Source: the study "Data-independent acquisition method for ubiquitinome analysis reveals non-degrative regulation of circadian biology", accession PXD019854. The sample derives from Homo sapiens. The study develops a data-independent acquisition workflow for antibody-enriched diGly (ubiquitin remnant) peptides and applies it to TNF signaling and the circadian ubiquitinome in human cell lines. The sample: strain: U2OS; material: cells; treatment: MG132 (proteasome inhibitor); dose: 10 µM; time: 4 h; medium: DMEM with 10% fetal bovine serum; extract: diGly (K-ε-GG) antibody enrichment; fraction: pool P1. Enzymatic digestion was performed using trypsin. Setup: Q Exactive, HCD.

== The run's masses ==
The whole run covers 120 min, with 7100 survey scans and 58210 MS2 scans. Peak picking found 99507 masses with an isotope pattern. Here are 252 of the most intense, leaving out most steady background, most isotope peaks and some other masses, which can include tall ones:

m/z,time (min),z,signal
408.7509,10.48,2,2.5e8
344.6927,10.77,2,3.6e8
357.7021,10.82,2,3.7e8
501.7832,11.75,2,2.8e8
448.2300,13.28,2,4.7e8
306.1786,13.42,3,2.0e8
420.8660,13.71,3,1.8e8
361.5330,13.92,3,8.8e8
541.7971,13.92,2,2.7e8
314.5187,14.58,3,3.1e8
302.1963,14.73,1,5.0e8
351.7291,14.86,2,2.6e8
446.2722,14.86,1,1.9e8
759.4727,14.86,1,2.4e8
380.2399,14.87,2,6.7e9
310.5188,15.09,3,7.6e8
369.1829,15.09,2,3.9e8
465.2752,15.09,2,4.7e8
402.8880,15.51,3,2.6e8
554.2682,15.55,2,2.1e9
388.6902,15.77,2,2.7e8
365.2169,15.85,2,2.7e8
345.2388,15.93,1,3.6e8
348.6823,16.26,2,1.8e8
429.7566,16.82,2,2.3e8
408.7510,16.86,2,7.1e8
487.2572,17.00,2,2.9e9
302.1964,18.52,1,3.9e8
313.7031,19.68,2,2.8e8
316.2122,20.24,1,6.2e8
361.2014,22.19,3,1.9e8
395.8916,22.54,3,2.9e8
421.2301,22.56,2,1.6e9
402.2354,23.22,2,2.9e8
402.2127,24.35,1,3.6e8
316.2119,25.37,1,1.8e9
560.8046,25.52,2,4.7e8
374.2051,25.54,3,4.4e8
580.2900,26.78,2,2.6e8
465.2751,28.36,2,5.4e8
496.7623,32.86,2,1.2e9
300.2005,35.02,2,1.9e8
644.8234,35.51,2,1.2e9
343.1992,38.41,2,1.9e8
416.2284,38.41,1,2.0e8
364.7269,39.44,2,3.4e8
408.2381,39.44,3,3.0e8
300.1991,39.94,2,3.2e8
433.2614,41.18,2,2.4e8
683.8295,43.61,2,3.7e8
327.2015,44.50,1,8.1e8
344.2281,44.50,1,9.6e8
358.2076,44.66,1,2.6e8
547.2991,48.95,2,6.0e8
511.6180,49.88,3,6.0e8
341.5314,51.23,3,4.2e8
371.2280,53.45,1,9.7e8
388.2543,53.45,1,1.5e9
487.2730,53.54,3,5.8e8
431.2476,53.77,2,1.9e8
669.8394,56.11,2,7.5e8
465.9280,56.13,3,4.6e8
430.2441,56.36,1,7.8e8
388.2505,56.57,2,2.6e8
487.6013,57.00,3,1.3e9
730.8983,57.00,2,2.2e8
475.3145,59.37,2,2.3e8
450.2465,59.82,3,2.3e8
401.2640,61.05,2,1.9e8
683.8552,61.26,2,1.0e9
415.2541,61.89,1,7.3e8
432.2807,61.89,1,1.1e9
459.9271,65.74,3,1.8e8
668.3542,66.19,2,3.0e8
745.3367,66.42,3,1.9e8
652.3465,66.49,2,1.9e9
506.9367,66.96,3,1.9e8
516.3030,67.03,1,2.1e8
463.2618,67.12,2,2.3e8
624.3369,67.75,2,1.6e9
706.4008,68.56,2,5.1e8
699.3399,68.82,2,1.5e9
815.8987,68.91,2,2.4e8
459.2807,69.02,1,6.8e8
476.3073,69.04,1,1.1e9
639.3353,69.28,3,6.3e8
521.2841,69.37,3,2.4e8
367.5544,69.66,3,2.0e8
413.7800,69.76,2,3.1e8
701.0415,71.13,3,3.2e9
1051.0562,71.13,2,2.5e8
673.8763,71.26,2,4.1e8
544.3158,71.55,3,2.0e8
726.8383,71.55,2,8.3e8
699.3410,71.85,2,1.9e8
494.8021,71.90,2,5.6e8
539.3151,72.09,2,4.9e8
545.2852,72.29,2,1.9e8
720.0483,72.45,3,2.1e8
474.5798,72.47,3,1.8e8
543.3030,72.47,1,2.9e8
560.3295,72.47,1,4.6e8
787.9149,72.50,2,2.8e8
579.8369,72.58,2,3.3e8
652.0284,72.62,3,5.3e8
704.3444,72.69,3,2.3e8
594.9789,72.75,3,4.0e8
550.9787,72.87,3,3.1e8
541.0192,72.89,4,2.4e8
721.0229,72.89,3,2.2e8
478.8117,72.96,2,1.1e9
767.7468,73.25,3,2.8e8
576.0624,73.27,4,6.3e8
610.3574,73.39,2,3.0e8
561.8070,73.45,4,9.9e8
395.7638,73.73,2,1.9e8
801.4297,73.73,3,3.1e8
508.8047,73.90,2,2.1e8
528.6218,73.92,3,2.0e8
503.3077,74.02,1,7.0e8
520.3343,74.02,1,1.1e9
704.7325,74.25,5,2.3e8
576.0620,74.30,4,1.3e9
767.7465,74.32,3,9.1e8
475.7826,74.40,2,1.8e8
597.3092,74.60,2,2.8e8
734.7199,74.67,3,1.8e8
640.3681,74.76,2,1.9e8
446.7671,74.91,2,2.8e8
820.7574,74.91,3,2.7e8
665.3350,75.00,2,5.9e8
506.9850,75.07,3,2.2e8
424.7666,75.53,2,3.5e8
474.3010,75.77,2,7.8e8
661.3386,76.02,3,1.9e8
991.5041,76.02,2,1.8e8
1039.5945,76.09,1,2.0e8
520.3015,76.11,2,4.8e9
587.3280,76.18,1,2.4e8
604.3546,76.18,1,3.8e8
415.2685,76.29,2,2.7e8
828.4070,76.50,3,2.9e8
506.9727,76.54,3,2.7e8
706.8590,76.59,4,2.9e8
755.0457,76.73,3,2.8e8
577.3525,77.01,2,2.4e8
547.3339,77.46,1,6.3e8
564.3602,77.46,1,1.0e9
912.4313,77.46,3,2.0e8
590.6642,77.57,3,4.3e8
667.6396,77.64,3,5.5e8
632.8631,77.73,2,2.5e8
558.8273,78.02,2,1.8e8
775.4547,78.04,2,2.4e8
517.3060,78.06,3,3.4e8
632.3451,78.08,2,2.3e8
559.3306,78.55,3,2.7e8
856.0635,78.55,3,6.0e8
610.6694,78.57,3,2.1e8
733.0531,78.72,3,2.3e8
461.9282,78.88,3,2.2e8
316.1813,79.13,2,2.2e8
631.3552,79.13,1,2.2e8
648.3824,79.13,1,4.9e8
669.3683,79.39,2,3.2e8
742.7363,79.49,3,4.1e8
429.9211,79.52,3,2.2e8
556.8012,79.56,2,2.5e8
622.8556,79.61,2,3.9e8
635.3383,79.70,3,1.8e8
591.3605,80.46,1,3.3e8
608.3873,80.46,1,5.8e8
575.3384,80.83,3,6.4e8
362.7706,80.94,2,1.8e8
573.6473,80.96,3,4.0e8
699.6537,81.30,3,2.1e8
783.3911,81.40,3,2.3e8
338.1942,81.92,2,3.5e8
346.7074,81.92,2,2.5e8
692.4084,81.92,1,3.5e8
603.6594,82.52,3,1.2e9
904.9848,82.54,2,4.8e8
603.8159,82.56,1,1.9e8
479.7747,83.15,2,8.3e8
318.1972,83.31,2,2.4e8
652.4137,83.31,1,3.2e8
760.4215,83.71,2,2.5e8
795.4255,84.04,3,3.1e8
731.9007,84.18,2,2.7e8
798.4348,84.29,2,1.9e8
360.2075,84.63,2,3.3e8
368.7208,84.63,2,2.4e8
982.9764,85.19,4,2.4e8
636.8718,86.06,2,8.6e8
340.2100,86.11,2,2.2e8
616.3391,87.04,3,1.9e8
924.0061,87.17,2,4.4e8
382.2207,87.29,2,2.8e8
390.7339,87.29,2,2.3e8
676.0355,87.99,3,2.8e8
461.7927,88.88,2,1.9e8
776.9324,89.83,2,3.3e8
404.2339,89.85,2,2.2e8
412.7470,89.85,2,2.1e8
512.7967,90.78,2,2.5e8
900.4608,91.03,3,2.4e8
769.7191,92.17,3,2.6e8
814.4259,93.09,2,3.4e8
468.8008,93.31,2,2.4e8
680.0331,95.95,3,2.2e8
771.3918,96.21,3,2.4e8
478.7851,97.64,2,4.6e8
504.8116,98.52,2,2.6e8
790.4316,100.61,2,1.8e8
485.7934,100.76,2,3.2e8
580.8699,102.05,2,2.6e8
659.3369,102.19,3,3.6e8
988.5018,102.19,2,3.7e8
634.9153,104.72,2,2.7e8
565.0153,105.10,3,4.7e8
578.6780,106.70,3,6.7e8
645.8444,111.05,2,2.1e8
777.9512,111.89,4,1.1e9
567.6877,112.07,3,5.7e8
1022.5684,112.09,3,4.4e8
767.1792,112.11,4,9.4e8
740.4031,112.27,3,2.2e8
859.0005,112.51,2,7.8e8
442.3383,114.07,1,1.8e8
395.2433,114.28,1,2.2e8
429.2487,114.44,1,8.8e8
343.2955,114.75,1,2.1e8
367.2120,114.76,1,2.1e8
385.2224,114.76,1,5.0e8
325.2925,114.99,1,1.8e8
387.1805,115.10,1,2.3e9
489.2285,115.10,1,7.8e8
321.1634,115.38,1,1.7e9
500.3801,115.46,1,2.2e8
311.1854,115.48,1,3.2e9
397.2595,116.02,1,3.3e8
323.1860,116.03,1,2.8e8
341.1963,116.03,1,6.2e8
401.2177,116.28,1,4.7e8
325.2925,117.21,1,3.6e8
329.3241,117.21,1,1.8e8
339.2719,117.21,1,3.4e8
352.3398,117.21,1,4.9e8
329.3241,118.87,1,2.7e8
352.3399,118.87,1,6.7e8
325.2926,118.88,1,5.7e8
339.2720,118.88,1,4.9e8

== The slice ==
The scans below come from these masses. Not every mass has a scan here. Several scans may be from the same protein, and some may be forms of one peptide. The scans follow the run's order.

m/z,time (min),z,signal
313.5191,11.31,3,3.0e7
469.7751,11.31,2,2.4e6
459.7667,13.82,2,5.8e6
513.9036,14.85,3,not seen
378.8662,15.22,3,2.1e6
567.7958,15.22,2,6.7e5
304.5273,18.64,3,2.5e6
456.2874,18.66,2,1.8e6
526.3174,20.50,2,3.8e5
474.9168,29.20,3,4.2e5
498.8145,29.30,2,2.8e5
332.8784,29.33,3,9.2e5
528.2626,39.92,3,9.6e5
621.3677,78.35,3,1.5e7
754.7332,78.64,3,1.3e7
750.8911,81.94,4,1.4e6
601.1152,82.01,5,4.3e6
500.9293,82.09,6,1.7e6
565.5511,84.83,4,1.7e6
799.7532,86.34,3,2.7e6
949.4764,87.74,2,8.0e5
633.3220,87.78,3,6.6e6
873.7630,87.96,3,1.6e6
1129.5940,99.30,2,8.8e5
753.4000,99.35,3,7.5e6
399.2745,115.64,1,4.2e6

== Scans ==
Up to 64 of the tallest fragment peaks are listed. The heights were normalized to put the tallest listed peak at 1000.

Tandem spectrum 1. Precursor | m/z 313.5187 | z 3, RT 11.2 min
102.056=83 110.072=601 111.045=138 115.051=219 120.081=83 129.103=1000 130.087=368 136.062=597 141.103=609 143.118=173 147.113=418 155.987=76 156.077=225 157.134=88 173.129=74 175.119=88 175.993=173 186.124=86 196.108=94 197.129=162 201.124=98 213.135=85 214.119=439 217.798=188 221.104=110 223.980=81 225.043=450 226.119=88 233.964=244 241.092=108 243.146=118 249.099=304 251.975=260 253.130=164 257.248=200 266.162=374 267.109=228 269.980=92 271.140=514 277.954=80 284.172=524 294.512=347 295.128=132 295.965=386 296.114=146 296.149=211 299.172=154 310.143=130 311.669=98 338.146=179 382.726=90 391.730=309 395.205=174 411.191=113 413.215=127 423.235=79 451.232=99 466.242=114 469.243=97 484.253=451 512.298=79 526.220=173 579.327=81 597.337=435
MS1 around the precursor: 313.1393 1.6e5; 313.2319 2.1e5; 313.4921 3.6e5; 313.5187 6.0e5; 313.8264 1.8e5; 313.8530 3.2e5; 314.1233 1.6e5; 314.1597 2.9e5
Best match: VK[+114.0429]LAEHK - secure
Identified fragments: immonium E 102.06, immonium H 110.07, y1-H2O 129.10, y1-NH3 130.09, y1 147.11, y2-H2O 266.16, y2 284.17, y5++ 299.17, internal AEH 338.15, y3-H2O 395.21, y3 413.22, internal LAEH 451.23, y4-H2O 466.24, y4 484.25, y5-H2O 579.33, y5 597.34

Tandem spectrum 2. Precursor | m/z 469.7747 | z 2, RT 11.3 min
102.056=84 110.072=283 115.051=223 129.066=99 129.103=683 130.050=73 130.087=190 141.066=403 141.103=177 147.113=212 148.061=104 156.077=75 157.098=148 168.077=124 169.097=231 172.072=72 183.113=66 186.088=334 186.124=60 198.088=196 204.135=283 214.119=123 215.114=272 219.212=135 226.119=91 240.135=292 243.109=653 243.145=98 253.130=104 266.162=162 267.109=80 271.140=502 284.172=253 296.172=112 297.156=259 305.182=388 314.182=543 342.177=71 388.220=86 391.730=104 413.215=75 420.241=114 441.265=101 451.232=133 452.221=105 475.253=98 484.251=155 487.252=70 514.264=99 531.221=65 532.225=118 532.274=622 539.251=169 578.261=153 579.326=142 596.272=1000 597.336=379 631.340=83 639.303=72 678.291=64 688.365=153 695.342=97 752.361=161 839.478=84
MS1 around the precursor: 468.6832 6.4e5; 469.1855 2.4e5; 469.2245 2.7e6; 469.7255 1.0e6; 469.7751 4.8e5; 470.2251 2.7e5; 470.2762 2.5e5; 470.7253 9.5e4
Same neutral mass as scan 1, in a different charge state and at about the same time. The peaks in common include that scan's y1, y2, y3, y4 and y5.
Best match: VK[+114.0429]LAEHK - probable
Identified fragments: immonium E 102.06, immonium H 110.07, y1-H2O 129.10, y1-NH3 130.09, y1 147.11, y2-H2O 266.16, y2 284.17, y3 413.22, y6++ 420.24, y4 484.25, y5-H2O 579.33, y5 597.34, y6 839.48

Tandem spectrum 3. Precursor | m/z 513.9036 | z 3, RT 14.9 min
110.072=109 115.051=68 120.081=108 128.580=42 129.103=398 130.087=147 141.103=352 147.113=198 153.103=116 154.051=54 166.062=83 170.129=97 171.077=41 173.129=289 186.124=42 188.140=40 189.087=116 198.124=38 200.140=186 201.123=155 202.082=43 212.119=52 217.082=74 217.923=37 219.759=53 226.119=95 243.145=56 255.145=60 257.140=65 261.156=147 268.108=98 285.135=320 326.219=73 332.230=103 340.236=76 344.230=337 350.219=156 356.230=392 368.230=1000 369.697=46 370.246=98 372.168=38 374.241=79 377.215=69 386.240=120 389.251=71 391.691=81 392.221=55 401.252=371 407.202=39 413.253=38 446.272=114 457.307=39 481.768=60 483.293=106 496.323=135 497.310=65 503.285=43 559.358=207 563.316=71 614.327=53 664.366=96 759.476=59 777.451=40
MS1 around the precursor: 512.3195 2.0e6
Best match: FHSM[+15.9949]K[+114.0429]M[+15.9949]EEINK - secure
Identified fragments: immonium H 110.07, immonium F 120.08, y1-H2O 129.10, y1-NH3 130.09, y1 147.11, y2-H2O 243.15, a2 257.14, y2 261.16, b2 285.14, y3-H2O 356.23, b3 372.17, y3 374.24, y4 503.29

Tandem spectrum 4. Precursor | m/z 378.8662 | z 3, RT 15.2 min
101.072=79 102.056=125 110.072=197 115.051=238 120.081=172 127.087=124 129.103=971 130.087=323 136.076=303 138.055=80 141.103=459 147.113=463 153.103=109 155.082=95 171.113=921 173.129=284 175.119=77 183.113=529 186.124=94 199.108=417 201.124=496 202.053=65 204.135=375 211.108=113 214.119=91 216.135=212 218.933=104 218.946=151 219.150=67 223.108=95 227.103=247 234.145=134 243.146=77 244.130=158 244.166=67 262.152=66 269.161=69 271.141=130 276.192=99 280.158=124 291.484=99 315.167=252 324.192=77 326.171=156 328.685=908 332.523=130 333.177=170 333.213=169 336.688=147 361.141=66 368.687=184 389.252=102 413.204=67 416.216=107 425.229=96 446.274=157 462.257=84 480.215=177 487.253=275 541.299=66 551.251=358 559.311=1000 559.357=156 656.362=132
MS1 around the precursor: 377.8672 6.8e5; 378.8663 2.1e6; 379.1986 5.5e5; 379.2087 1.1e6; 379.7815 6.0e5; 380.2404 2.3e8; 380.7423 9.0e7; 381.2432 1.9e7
Best match: EVLK[+114.0429]AM[+15.9949]EGK - secure
Identified fragments: a1 102.06, y1-H2O 129.10, y1-NH3 130.09, y1 147.11, y2-H2O 186.12, a2 201.12, y2 204.14, b2-H2O 211.11, y3-H2O 315.17, b3-H2O 324.19, y3 333.18, y4-CH4SO 416.22, y4 480.22, y5-CH4SO 487.25, y5 551.25

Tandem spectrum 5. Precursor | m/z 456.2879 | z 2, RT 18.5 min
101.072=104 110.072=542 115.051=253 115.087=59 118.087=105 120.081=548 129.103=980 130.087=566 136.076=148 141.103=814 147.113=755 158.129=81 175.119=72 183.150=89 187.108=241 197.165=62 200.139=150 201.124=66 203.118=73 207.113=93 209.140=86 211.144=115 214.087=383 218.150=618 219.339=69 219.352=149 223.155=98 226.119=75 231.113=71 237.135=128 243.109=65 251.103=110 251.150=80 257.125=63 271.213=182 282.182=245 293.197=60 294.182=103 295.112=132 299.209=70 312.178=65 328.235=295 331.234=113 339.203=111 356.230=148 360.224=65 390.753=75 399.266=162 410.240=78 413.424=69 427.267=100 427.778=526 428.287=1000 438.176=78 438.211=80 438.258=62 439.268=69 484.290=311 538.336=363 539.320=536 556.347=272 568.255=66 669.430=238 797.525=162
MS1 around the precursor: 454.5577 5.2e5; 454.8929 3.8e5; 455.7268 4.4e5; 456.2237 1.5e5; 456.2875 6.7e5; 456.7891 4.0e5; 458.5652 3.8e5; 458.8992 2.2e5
Best match: K[+114.0429]IQPLAK - secure
Identified fragments: immonium Q 101.07, y1-H2O 129.10, y1-NH3 130.09, y1 147.11, y2-H2O 200.14, y2-NH3 201.12, y2 218.15, internal PLA 282.18, a2 328.24, y3 331.23, b2-NH3 339.20, b2 356.23, internal QPLA 410.24, y4 428.29, b3 484.29, y5-NH3 539.32, y5 556.35, y6 669.43

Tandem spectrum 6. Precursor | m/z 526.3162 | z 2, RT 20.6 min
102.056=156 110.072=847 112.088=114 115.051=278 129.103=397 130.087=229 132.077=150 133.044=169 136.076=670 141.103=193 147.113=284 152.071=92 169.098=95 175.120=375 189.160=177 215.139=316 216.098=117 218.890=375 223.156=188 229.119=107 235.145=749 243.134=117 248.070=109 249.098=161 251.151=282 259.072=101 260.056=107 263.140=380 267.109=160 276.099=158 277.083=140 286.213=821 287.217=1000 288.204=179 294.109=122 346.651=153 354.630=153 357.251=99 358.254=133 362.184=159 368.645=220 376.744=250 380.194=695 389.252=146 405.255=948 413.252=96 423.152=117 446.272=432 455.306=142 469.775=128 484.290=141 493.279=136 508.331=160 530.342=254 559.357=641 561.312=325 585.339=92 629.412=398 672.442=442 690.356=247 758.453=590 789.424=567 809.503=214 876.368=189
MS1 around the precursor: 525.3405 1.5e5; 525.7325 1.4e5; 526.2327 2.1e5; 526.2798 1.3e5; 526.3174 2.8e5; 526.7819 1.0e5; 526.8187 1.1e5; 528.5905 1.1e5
Best match: IEHLIGK[+114.0429]K - secure
Identified fragments: immonium E 102.06, immonium H 110.07, y1-H2O 129.10, y1-NH3 130.09, y1 147.11, a2 215.14, b2 243.13, b3-H2O 362.18, b3 380.19, y2 389.25, y6++ 405.26, internal IGK[+114.0429] 413.25, y3 446.27, y7++ 469.78, b4 493.28, y4 559.36, y5 672.44, y6 809.50

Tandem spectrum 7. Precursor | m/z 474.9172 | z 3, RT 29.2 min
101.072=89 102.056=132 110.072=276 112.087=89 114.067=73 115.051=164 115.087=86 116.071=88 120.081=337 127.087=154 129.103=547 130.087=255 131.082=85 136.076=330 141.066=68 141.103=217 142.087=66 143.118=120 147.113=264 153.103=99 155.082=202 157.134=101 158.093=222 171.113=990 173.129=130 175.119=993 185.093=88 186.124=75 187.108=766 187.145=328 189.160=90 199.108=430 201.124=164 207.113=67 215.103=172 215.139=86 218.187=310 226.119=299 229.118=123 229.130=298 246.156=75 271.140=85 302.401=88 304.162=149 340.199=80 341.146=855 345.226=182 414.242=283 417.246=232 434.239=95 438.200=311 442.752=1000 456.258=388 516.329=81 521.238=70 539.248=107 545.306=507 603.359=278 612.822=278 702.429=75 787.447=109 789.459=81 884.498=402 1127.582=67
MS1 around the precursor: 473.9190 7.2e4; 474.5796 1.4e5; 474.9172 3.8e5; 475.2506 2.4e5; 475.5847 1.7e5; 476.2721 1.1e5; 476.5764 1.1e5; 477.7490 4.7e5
Best match: TPPGADPK[+114.0429]QLER - secure
Identified fragments: immonium Q 101.07, immonium E 102.06, immonium R-NH3 112.09, y1-NH3 158.09, a2 171.11, y1 175.12, b2 199.11, internal PGA 226.12, y2 304.16, internal PGAD 341.15, y3 417.25, y6-NH3++ 434.24, internal PPGAD 438.20, y6++ 442.75, b6-H2O 521.24, b6 539.25, y4 545.31, y10++ 612.82, y5 787.45, y6 884.50, y9 1127.58

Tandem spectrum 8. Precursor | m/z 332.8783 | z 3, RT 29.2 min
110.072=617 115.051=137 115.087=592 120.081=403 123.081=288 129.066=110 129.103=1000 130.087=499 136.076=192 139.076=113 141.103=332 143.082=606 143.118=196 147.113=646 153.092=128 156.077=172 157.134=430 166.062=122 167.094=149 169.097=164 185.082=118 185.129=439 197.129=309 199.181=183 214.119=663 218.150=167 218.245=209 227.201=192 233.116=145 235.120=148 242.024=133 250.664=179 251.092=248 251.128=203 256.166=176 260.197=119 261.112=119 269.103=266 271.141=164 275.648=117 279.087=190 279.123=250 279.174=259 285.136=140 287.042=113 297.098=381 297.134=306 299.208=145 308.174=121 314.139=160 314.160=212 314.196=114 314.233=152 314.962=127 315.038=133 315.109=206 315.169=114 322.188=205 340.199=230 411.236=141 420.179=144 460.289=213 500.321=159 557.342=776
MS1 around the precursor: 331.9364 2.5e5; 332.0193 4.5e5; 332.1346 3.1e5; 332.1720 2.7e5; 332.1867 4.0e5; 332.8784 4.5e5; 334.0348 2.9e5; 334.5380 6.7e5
Best match: AAALLPK[+114.0429]AK - secure
Identified fragments: a2 115.09, y1-H2O 129.10, y1-NH3 130.09, b2 143.08, y1 147.11, b3 214.12, y2 218.15, internal AAL 256.17, y4++ 279.17, internal PK[+114.0429]A 411.24, y3 460.29, y4 557.34

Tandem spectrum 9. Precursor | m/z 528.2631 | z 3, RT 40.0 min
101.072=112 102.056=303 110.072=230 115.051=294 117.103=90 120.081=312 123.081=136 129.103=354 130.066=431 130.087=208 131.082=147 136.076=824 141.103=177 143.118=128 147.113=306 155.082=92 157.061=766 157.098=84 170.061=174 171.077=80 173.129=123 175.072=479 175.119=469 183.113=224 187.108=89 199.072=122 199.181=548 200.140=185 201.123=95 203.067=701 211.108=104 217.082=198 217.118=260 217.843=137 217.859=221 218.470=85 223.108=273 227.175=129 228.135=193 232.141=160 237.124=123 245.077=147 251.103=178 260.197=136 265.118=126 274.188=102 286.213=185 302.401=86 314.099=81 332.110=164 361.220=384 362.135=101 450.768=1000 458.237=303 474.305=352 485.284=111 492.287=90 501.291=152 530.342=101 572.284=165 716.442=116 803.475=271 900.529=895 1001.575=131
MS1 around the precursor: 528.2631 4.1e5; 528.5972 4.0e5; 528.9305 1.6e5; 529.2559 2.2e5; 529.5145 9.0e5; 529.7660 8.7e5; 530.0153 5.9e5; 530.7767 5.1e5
Best match: SDESYTPSK[+114.0429]ISVR - secure
Identified fragments: immonium E 102.06, immonium Y 136.08, a2 175.07, y1 175.12, b2 203.07, y2 274.19, b3-H2O 314.10, b3 332.11, y3 361.22, y7++ 450.77, y4 474.31, y8-H2O++ 492.29, y8++ 501.29, y5 716.44, y6 803.48, y7 900.53, y8 1001.58

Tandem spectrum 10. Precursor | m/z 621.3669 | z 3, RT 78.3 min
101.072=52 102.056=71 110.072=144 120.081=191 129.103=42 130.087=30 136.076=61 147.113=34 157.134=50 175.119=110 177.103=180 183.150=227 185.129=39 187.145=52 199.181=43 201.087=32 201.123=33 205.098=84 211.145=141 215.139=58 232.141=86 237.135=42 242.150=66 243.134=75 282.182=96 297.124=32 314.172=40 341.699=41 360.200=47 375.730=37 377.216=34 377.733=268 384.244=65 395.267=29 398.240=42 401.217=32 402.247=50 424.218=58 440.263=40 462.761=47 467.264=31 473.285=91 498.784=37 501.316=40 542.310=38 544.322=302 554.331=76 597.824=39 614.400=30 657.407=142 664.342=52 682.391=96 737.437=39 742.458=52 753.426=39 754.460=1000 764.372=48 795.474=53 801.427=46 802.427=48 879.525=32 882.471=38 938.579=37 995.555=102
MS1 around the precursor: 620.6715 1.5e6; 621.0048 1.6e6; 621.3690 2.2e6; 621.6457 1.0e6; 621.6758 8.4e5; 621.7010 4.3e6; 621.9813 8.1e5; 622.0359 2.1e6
Best match: PTK[+114.0429]IQIEAIPLALQGR - secure
Identified fragments: immonium Q 101.07, immonium E 102.06, internal AI-CO 157.13, y1 175.12, internal IP-CO 183.15, internal AI 185.13, internal EA 201.09, internal IP 211.15, internal IE-CO 215.14, y2 232.14, internal IQ 242.15, internal IE 243.13, internal AIP 282.18, internal IEA 314.17, b5++ 341.70, y3 360.20, y7++ 377.73, internal AIPL 395.27, b6++ 398.24, b3-NH3 424.22, b7++ 462.76, y4 473.29, y5 544.32, b4 554.33, y6 657.41, b5 682.39, y7-NH3 737.44, y7 754.46, b6 795.47, y9 938.58, b8 995.56

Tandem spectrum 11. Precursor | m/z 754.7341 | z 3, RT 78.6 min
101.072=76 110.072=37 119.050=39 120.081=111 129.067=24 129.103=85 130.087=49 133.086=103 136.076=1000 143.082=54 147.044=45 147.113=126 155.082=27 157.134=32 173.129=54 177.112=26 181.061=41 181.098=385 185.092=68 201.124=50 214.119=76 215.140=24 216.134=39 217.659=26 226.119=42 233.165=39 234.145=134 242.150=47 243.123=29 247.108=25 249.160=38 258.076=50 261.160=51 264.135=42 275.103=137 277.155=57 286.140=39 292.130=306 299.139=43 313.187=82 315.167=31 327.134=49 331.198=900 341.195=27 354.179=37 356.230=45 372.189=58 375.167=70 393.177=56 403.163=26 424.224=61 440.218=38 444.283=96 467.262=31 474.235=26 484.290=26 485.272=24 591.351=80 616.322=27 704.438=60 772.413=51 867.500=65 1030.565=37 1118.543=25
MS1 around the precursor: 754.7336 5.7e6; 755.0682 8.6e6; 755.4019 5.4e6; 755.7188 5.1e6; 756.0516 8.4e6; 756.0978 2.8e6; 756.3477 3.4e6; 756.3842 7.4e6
Best match: YQTVEK[+114.0429]LQQYYIFIPSK - secure
Identified fragments: immonium Q 101.07, immonium F 120.08, y1-H2O 129.10, y1-NH3 130.09, immonium Y 136.08, y1 147.11, internal TV-CO 173.13, internal PS 185.09, internal TV 201.12, y2-H2O 216.13, internal IF-CO 233.17, y2 234.15, internal LQ 242.15, internal YI-CO 249.16, internal IF 261.16, a2 264.14, b2-NH3 275.10, internal YI 277.16, b2 292.13, internal YY-CO 299.14, y3-H2O 313.19, internal YY 327.13, y3 331.20, internal EK[+114.0429]-H2O 354.18, internal K[+114.0429]L 356.23, internal EK[+114.0429] 372.19, b3-H2O 375.17, b3 393.18, internal YIF 424.22, internal YYI 440.22, y4 444.28, internal EK[+114.0429]L-H2O 467.26, b4-H2O 474.24, internal K[+114.0429]LQ 484.29, internal EK[+114.0429]L 485.27, y5 591.35, y6 704.44, y7 867.50, y8 1030.57

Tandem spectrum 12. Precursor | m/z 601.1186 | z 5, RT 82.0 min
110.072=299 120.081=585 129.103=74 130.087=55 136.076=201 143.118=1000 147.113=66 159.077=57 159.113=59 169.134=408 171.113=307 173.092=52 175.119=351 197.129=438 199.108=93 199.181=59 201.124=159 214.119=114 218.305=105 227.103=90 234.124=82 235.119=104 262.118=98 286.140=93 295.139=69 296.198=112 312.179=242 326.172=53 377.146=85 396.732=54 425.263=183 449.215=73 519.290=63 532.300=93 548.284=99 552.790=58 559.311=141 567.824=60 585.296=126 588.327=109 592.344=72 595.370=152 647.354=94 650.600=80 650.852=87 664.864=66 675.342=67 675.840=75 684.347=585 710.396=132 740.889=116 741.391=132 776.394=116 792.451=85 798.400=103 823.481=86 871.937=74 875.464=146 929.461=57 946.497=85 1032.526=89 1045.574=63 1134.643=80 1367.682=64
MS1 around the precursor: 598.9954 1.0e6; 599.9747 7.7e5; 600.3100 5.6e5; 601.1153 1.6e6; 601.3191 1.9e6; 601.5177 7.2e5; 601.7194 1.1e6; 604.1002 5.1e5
Best match: GLDIPHVDVVVNFDIPTHSK[+114.0429]DYIHR selected as M+1 - favoured; GLDIPHVDVVVN[+0.9840]FDIPTHSK[+114.0429]DYIHR - outside chance
Deamidation and a 13C precursor both add about 1 Da.
Identified fragments (top candidate): immonium H 110.07, immonium F 120.08, immonium Y 136.08, a2 143.12, b2 171.11, y1 175.12, internal PT 199.11, internal VN 214.12, internal NF-CO 234.12, internal PH 235.12, internal NF 262.12, b3 286.14, y2 312.18, internal DIP 326.17, internal NFD 377.15, y3 425.26, internal PHVD 449.22, internal PHVDV 548.28, y8++ 585.30, y4 588.33, internal PHVDVV 647.35, y10-H2O++ 675.34, y10-H2O++ 13C 675.84, y10++ 684.35, y11++ 740.89, y11++ 13C 741.39, y12++ 798.40, y13++ 871.94, b9 946.50, y7 1032.53, b10 1045.57, y10 1367.68

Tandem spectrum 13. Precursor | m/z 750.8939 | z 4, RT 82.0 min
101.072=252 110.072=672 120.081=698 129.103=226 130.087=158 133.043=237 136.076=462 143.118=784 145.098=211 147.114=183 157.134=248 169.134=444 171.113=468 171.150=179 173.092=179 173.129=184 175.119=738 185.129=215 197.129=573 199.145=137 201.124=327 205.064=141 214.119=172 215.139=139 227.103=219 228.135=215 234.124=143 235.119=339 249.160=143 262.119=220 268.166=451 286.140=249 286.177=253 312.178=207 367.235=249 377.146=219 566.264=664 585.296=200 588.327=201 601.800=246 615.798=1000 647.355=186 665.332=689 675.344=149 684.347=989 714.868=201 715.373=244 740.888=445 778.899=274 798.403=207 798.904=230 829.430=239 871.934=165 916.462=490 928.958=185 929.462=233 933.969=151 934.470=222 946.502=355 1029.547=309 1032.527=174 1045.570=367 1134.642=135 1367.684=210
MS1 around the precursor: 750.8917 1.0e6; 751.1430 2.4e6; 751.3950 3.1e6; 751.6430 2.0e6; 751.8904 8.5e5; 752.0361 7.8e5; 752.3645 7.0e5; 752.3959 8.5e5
Best match: GLDIPHVDVVVNFDIPTHSK[+114.0429]DYIHR - probable
Identified fragments: immonium H 110.07, immonium F 120.08, immonium Y 136.08, a2 143.12, b2 171.11, internal VV-CO 171.15, y1 175.12, internal VV 199.15, internal VN 214.12, internal NF-CO 234.12, y5+++ 235.12, internal NF 262.12, b3 286.14, y2 312.18, internal NFD 377.15, y8++ 585.30, y4 588.33, internal PHVDVV 647.36, y10-H2O++ 675.34, y10++ 684.35, y11++ 740.89, y12++ 798.40, y12++ 13C 798.90, b8-H2O 829.43, y13++ 871.93, y14++ 928.96, y14++ 13C 929.46, b9 946.50, y7 1032.53, b10 1045.57, y10 1367.68

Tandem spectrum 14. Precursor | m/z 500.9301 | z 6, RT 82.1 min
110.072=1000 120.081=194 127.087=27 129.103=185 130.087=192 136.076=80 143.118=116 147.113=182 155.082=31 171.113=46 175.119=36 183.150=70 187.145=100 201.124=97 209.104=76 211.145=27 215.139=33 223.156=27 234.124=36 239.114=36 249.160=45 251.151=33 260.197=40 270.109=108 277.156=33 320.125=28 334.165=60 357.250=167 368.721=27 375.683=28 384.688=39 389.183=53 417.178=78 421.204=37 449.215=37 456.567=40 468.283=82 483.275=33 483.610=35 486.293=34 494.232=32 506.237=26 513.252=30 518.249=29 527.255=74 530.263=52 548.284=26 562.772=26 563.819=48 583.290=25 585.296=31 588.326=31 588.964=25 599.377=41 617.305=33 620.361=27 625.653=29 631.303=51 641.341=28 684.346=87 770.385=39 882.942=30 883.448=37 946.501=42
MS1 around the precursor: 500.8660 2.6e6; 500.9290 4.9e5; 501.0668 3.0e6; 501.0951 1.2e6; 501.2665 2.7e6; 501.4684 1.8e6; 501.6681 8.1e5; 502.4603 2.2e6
The same neutral mass as scan 13, in a different charge state and at about the same time. Recurring here: that scan's b2, b9, y1, y4, y8++ and y10++.
Best match: GLDIPHVDVVVNFDIPTHSK[+114.0429]DYIHR - probable
Identified fragments: immonium H 110.07, immonium F 120.08, immonium Y 136.08, a2 143.12, b2 171.11, y1 175.12, internal PHVD 449.22, y10+++ 456.57, internal PHVDV 548.28, b11-H2O++ 563.82, y8++ 585.30, y4 588.33, y10++ 684.35, b9 946.50

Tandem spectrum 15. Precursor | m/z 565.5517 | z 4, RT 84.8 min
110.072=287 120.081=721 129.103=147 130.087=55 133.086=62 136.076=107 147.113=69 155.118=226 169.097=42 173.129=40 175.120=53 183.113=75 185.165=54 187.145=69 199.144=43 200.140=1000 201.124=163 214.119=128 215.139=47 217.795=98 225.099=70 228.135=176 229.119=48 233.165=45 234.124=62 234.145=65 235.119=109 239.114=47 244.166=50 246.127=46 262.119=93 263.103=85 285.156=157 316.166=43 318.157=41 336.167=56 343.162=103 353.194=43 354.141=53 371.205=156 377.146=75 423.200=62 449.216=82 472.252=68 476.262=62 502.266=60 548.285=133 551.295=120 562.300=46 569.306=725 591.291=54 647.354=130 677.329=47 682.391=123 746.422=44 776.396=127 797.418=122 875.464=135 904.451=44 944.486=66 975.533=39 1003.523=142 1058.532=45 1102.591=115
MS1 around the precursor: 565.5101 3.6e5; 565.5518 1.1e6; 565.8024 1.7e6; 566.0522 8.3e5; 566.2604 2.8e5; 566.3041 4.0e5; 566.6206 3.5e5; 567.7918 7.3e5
Best match: [+57.0215]-GLDIPHVDVVVNFDIPTHSK - favoured
Identified fragments: immonium H 110.07, immonium F 120.08, y1-H2O 129.10, y1-NH3 130.09, y1 147.11, internal VV 199.14, a2 200.14, internal LD-CO 201.12, internal VN 214.12, internal HS 225.10, b2 228.14, internal LD 229.12, internal NF-CO 234.12, y2 234.15, internal PH 235.12, internal TH 239.11, internal NF 262.12, internal FD 263.10, y5++ 285.16, internal PTH-H2O 318.16, internal PTH 336.17, b3 343.16, y3-H2O 353.19, y3 371.21, internal NFD 377.15, internal PTHS 423.20, internal PHVD 449.22, y4 472.25, b9++ 502.27, internal PHVDV 548.29, y5-H2O 551.30, y5 569.31, internal PHVDVV 647.35, y6 682.39, y7 797.42, b8 904.45, y8 944.49, a9 975.53, b9 1003.52, y9 1058.53, b10 1102.59

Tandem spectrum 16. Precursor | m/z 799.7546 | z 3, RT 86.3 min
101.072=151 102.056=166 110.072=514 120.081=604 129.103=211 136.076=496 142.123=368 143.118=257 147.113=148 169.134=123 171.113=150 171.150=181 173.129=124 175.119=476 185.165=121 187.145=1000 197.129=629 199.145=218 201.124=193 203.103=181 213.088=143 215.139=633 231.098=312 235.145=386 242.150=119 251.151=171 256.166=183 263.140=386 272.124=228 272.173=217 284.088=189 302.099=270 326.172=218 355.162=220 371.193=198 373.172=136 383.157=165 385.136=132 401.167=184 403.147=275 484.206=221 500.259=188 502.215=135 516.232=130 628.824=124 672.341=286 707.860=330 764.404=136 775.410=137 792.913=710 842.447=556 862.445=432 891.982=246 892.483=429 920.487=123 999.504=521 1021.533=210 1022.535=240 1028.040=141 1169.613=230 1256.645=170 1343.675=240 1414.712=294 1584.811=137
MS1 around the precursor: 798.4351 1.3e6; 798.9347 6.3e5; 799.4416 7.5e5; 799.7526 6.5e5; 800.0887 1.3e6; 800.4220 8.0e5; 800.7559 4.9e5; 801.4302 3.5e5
Best match: ITEGDVVVGIASSGLHSN[-17.0265]GFSLVR - favoured
Identified fragments: immonium E 102.06, immonium H 110.07, immonium F 120.08, internal GI-CO 143.12, internal GI 171.11, internal VV-CO 171.15, internal SL-CO 173.13, y1 175.12, a2 187.15, b2-H2O 197.13, internal VV 199.15, internal SL 201.12, internal TE-CO 203.10, internal TE-H2O 213.09, b2 215.14, internal TE 231.10, internal GIA 242.15, internal LH 251.15, internal VVG 256.17, internal GDV 272.12, internal EGD-H2O 284.09, internal EGD 302.10, b3-H2O 326.17, internal GDVV 371.19, internal EGDV 401.17, internal TEGD 403.15, y9++ 500.26, b5 516.23, y12++ 628.82, y13++ 672.34, y14++ 707.86, y15++ 764.40, y7 775.41, y16++ 792.91, y17++ 842.45, y8 862.45, y18++ 891.98, y18++ 13C 892.48, y9 999.50, y11 1169.61, y12 1256.65, y13 1343.68, y14 1414.71, y16 1584.81

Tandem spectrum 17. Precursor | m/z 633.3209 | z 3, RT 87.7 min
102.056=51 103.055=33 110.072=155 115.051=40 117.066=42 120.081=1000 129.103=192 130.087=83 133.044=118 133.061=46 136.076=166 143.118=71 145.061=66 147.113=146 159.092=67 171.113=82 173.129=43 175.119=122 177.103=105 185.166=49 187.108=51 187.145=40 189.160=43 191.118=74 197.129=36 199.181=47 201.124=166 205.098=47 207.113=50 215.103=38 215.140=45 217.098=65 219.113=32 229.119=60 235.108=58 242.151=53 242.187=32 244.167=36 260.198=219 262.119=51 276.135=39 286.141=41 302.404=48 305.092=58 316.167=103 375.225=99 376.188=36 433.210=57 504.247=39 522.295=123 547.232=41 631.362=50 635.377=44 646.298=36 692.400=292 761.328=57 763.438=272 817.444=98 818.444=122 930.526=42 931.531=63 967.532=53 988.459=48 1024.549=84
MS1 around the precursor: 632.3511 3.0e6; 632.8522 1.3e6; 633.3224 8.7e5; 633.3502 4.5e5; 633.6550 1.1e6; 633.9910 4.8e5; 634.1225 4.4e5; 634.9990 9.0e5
Best match: SGC[+57.0215]K[+114.0429]VDLGGFAGLFDLK - secure
Identified fragments: internal GG 115.05, a2 117.07, immonium F 120.08, y1-H2O 129.10, y1-NH3 130.09, immonium C(cam) 133.04, internal LG-CO 143.12, b2 145.06, y1 147.11, internal LG 171.11, internal GF-CO 177.10, internal VD-CO 187.11, internal FA-CO 191.12, internal DL-CO 201.12, internal GF 205.10, internal VD 215.10, internal FA 219.11, internal DL 229.12, internal AGL 242.15, y2-H2O 242.19, y2 260.20, internal GGF 262.12, internal GFA 276.14, internal DLG 286.14, b3 305.09, y3 375.23, internal LFD 376.19, internal GLFD 433.21, y4 522.30, b4 547.23, y5 635.38, b5 646.30, y6 692.40, b6 761.33, y7 763.44, y9 967.53, b9 988.46, y10 1024.55

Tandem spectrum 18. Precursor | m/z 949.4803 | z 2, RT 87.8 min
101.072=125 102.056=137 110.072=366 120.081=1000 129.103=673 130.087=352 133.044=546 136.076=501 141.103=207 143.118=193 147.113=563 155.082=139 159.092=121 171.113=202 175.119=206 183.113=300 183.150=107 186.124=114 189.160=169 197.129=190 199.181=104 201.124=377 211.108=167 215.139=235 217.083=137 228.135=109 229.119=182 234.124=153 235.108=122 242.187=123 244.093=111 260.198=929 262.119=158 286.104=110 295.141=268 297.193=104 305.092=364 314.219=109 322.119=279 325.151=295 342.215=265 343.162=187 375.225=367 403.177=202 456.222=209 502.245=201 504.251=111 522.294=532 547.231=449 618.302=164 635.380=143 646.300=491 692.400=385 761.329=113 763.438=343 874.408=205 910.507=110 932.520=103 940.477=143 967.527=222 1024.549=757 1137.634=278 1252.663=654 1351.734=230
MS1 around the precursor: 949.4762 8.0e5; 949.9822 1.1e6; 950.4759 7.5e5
The same neutral mass as scan 17, at another charge and at about the same time. Recurring here: scan 17's y2, y3, y4, y5, y6, y7, y9 and y10.
Best match: SGC[+57.0215]K[+114.0429]VDLGGFAGLFDLK - secure
Identified fragments: immonium F 120.08, y1-H2O 129.10, y1-NH3 130.09, immonium C(cam) 133.04, internal LG-CO 143.12, y1 147.11, internal LG 171.11, internal DL-CO 201.12, internal LGG 228.14, internal DL 229.12, y2-H2O 242.19, y2 260.20, internal GGF 262.12, b3 305.09, internal K[+114.0429]V-CO 314.22, internal K[+114.0429]V 342.22, internal DLGG 343.16, y3 375.23, internal C[+57.0215]K[+114.0429] 403.18, internal C[+57.0215]K[+114.0429]V 502.25, y4 522.29, b4 547.23, a5 618.30, y5 635.38, b5 646.30, y6 692.40, b6 761.33, y7 763.44, b7 874.41, y8 910.51, precursor-H2O++ 940.48, y9 967.53, y10 1024.55, y11 1137.63, y12 1252.66, y13 1351.73

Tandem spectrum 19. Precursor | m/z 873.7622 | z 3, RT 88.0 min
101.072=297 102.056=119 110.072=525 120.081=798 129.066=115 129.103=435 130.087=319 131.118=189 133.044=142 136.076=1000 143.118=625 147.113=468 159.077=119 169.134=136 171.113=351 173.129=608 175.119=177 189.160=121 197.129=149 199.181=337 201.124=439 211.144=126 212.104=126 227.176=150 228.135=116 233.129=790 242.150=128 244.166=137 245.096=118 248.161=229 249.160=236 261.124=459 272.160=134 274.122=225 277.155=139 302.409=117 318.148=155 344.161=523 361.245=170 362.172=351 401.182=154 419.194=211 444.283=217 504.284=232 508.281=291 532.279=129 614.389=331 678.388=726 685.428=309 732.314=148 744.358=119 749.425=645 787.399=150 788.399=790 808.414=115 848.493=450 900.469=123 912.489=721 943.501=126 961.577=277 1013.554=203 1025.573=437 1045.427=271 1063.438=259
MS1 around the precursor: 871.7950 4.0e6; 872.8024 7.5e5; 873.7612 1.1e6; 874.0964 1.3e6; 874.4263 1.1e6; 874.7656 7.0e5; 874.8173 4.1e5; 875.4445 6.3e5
Best match: TVDGM[+15.9949]QQEGTPYTGILYAGIM[+15.9949]LTK - probable
Identified fragments: immonium Q 101.07, immonium E 102.06, y1-H2O 129.10, y1-NH3 130.09, immonium Y 136.08, y1 147.11, a2 173.13, b2 201.12, internal AGI 242.15, y2 248.16, internal TGI 272.16, internal GIM[+15.9949] 318.15, internal TPY-H2O 344.16, y3 361.25, internal TPY 362.17, internal GTPY 419.19, y4-CH4SO 444.28, y9-H2O++ 504.28, y4 508.28, internal PYTGI 532.28, y6-CH4SO 614.39, y6 678.39, y7-CH4SO 685.43, y7 749.43, y8-CH4SO 848.49, y8 912.49, y9-CH4SO 961.58, y9 1025.57, b10-H2O 1045.43, b10 1063.44

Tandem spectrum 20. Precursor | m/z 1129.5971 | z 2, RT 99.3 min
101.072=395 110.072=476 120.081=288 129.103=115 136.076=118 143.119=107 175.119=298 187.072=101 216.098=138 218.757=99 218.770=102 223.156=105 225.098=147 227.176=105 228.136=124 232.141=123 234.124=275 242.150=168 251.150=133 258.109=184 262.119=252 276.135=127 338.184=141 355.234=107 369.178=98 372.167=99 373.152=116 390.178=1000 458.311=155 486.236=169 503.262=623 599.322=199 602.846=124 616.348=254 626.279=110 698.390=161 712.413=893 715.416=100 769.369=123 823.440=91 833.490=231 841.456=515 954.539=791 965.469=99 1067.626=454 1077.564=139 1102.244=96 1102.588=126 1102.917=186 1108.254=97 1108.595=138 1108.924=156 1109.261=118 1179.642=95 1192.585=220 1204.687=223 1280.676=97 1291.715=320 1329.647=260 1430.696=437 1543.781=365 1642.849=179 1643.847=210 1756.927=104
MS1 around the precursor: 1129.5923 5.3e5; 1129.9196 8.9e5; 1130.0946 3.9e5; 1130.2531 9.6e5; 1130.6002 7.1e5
Best match: NFQLLVITHDEDFVELLGR - secure
Identified fragments: immonium Q 101.07, immonium H 110.07, immonium F 120.08, y1 175.12, internal LL 227.18, y2 232.14, a2 234.12, internal QL 242.15, b2 262.12, internal FQ 276.14, internal QLL 355.23, b3-H2O 372.17, b3-NH3 373.15, b3 390.18, y4 458.31, b4-NH3 486.24, b4 503.26, b5-NH3 599.32, b5 616.35, b6-NH3 698.39, b6 715.42, y7 833.49, y9 1077.56, y10 1192.59, y11 1329.65, y12 1430.70, y13 1543.78, y14 1642.85, y14 13C 1643.85
Likely interfering peptide: EGISQEALHTQM[+15.9949]LTAVQEISHLIEPLANAAR, 3+, precursor 1129.59. Ions: b2 187.07, y7 712.41, y8 841.46, y9 954.54, b9 965.47, y10 1067.63, y11 1204.69, y12 1291.72

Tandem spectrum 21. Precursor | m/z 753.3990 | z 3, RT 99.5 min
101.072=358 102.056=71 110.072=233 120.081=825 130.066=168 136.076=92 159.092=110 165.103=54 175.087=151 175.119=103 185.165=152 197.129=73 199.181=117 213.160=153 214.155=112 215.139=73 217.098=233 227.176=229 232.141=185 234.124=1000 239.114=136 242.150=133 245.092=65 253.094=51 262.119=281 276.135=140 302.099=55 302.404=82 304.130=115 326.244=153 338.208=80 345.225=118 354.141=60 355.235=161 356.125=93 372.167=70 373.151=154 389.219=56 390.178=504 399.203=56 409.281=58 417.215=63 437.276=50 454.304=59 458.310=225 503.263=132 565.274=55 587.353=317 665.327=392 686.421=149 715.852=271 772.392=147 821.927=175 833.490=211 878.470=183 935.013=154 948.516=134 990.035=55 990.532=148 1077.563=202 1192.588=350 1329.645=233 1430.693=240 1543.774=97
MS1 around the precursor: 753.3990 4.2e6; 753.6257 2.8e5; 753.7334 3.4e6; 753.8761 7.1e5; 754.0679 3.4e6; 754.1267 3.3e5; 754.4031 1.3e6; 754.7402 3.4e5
Same neutral mass as scan 20, at another charge and at about the same time. The peaks in common include scan 20's y2, y4, y7, y9, y10, y11, y12 and y13.
Best match: NFQLLVITHDEDFVELLGR - secure
Identified fragments: immonium Q 101.07, immonium E 102.06, immonium H 110.07, immonium F 120.08, y1 175.12, internal LV-CO 185.17, internal IT-H2O 197.13, internal LL-CO 199.18, internal LV 213.16, internal QL-CO 214.16, internal IT 215.14, internal LL 227.18, y2 232.14, a2 234.12, internal TH 239.11, internal QL 242.15, b2-NH3 245.09, internal HD 253.09, b2 262.12, internal FQ 276.14, internal LLV 326.24, y3 345.23, internal THD 354.14, internal QLL 355.24, b3-H2O 372.17, b3-NH3 373.15, internal FQL 389.22, b3 390.18, internal QLLV 454.30, y4 458.31, b4 503.26, y5 587.35, y11++ 665.33, y6 686.42, y12++ 715.85, y13++ 772.39, y14++ 821.93, y7 833.49, y15++ 878.47, y16++ 935.01, y8 948.52, y17-H2O++ 990.04, y17-NH3++ 990.53, y9 1077.56, y10 1192.59, y11 1329.65, y12 1430.69, y13 1543.77

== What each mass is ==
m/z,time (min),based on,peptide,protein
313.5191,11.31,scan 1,VK[+114.0429]LAEHK,GART
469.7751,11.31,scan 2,VK[+114.0429]LAEHK,GART
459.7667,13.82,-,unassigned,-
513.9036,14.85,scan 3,FHSM[+15.9949]K[+114.0429]M[+15.9949]EEINK,RAD50
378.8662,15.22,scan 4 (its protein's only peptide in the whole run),EVLK[+114.0429]AM[+15.9949]EGK,ATG14 (rests on one peptide)
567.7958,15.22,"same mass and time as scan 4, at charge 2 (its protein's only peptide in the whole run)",EVLK[+114.0429]AM[+15.9949]EGK,ATG14 (rests on one peptide)
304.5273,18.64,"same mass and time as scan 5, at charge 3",K[+114.0429]IQPLAK,GART
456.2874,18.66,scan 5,K[+114.0429]IQPLAK,GART
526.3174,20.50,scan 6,IEHLIGK[+114.0429]K,DDX47
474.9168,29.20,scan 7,TPPGADPK[+114.0429]QLER,ANAPC10
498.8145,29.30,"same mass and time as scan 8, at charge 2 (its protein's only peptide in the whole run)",AAALLPK[+114.0429]AK,NDST1 (rests on one peptide)
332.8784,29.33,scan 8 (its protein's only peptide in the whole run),AAALLPK[+114.0429]AK,NDST1 (rests on one peptide)
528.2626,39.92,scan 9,SDESYTPSK[+114.0429]ISVR,ANAPC10
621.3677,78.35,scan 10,PTK[+114.0429]IQIEAIPLALQGR,DDX47
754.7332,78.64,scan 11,YQTVEK[+114.0429]LQQYYIFIPSK,DDX47
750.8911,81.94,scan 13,GLDIPHVDVVVNFDIPTHSK[+114.0429]DYIHR,DDX47
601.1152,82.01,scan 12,GLDIPHVDVVVNFDIPTHSK[+114.0429]DYIHR selected as M+1 (uncertain),DDX47
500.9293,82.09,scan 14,GLDIPHVDVVVNFDIPTHSK[+114.0429]DYIHR,DDX47
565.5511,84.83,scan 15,[+57.0215]-GLDIPHVDVVVNFDIPTHSK (uncertain),"DDX47, if the peptide is right"
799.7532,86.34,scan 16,ITEGDVVVGIASSGLHSN[-17.0265]GFSLVR (uncertain),"GART, if the peptide is right"
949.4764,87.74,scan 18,SGC[+57.0215]K[+114.0429]VDLGGFAGLFDLK,GART
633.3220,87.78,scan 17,SGC[+57.0215]K[+114.0429]VDLGGFAGLFDLK,GART
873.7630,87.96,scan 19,TVDGM[+15.9949]QQEGTPYTGILYAGIM[+15.9949]LTK,GART
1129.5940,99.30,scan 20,NFQLLVITHDEDFVELLGR,RAD50
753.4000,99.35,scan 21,NFQLLVITHDEDFVELLGR,RAD50
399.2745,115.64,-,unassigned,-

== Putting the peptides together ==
- Scans 1, 2, 5, 17, 18 and 19: 4 peptides of Trifunctional purine biosynthetic protein adenosine-3 (GART, P22102). These scans cover residues 258-281, 453-459, 464-480 and 976-982 of its 1010 residues. Scan 16 may belong here too.
- Scans 3, 20 and 21: 2 peptides of DNA repair protein RAD50 (RAD50, Q92878). These scans cover residues 1135-1145 and 1261-1279 of its 1312 residues.
- Scans 6, 10, 11, 12, 13 and 14: 4 peptides of Probable ATP-dependent RNA helicase DDX47 (DDX47, Q9H0S4). These scans cover residues 47-62, 232-248, 326-350 and 378-385 of its 455 residues. Scan 15 may belong here too.
- Scans 7 and 9: 2 peptides of Anaphase-promoting complex subunit 10 (ANAPC10, Q9UM13). These scans cover residues 7-18 and 85-97 of its 185 residues.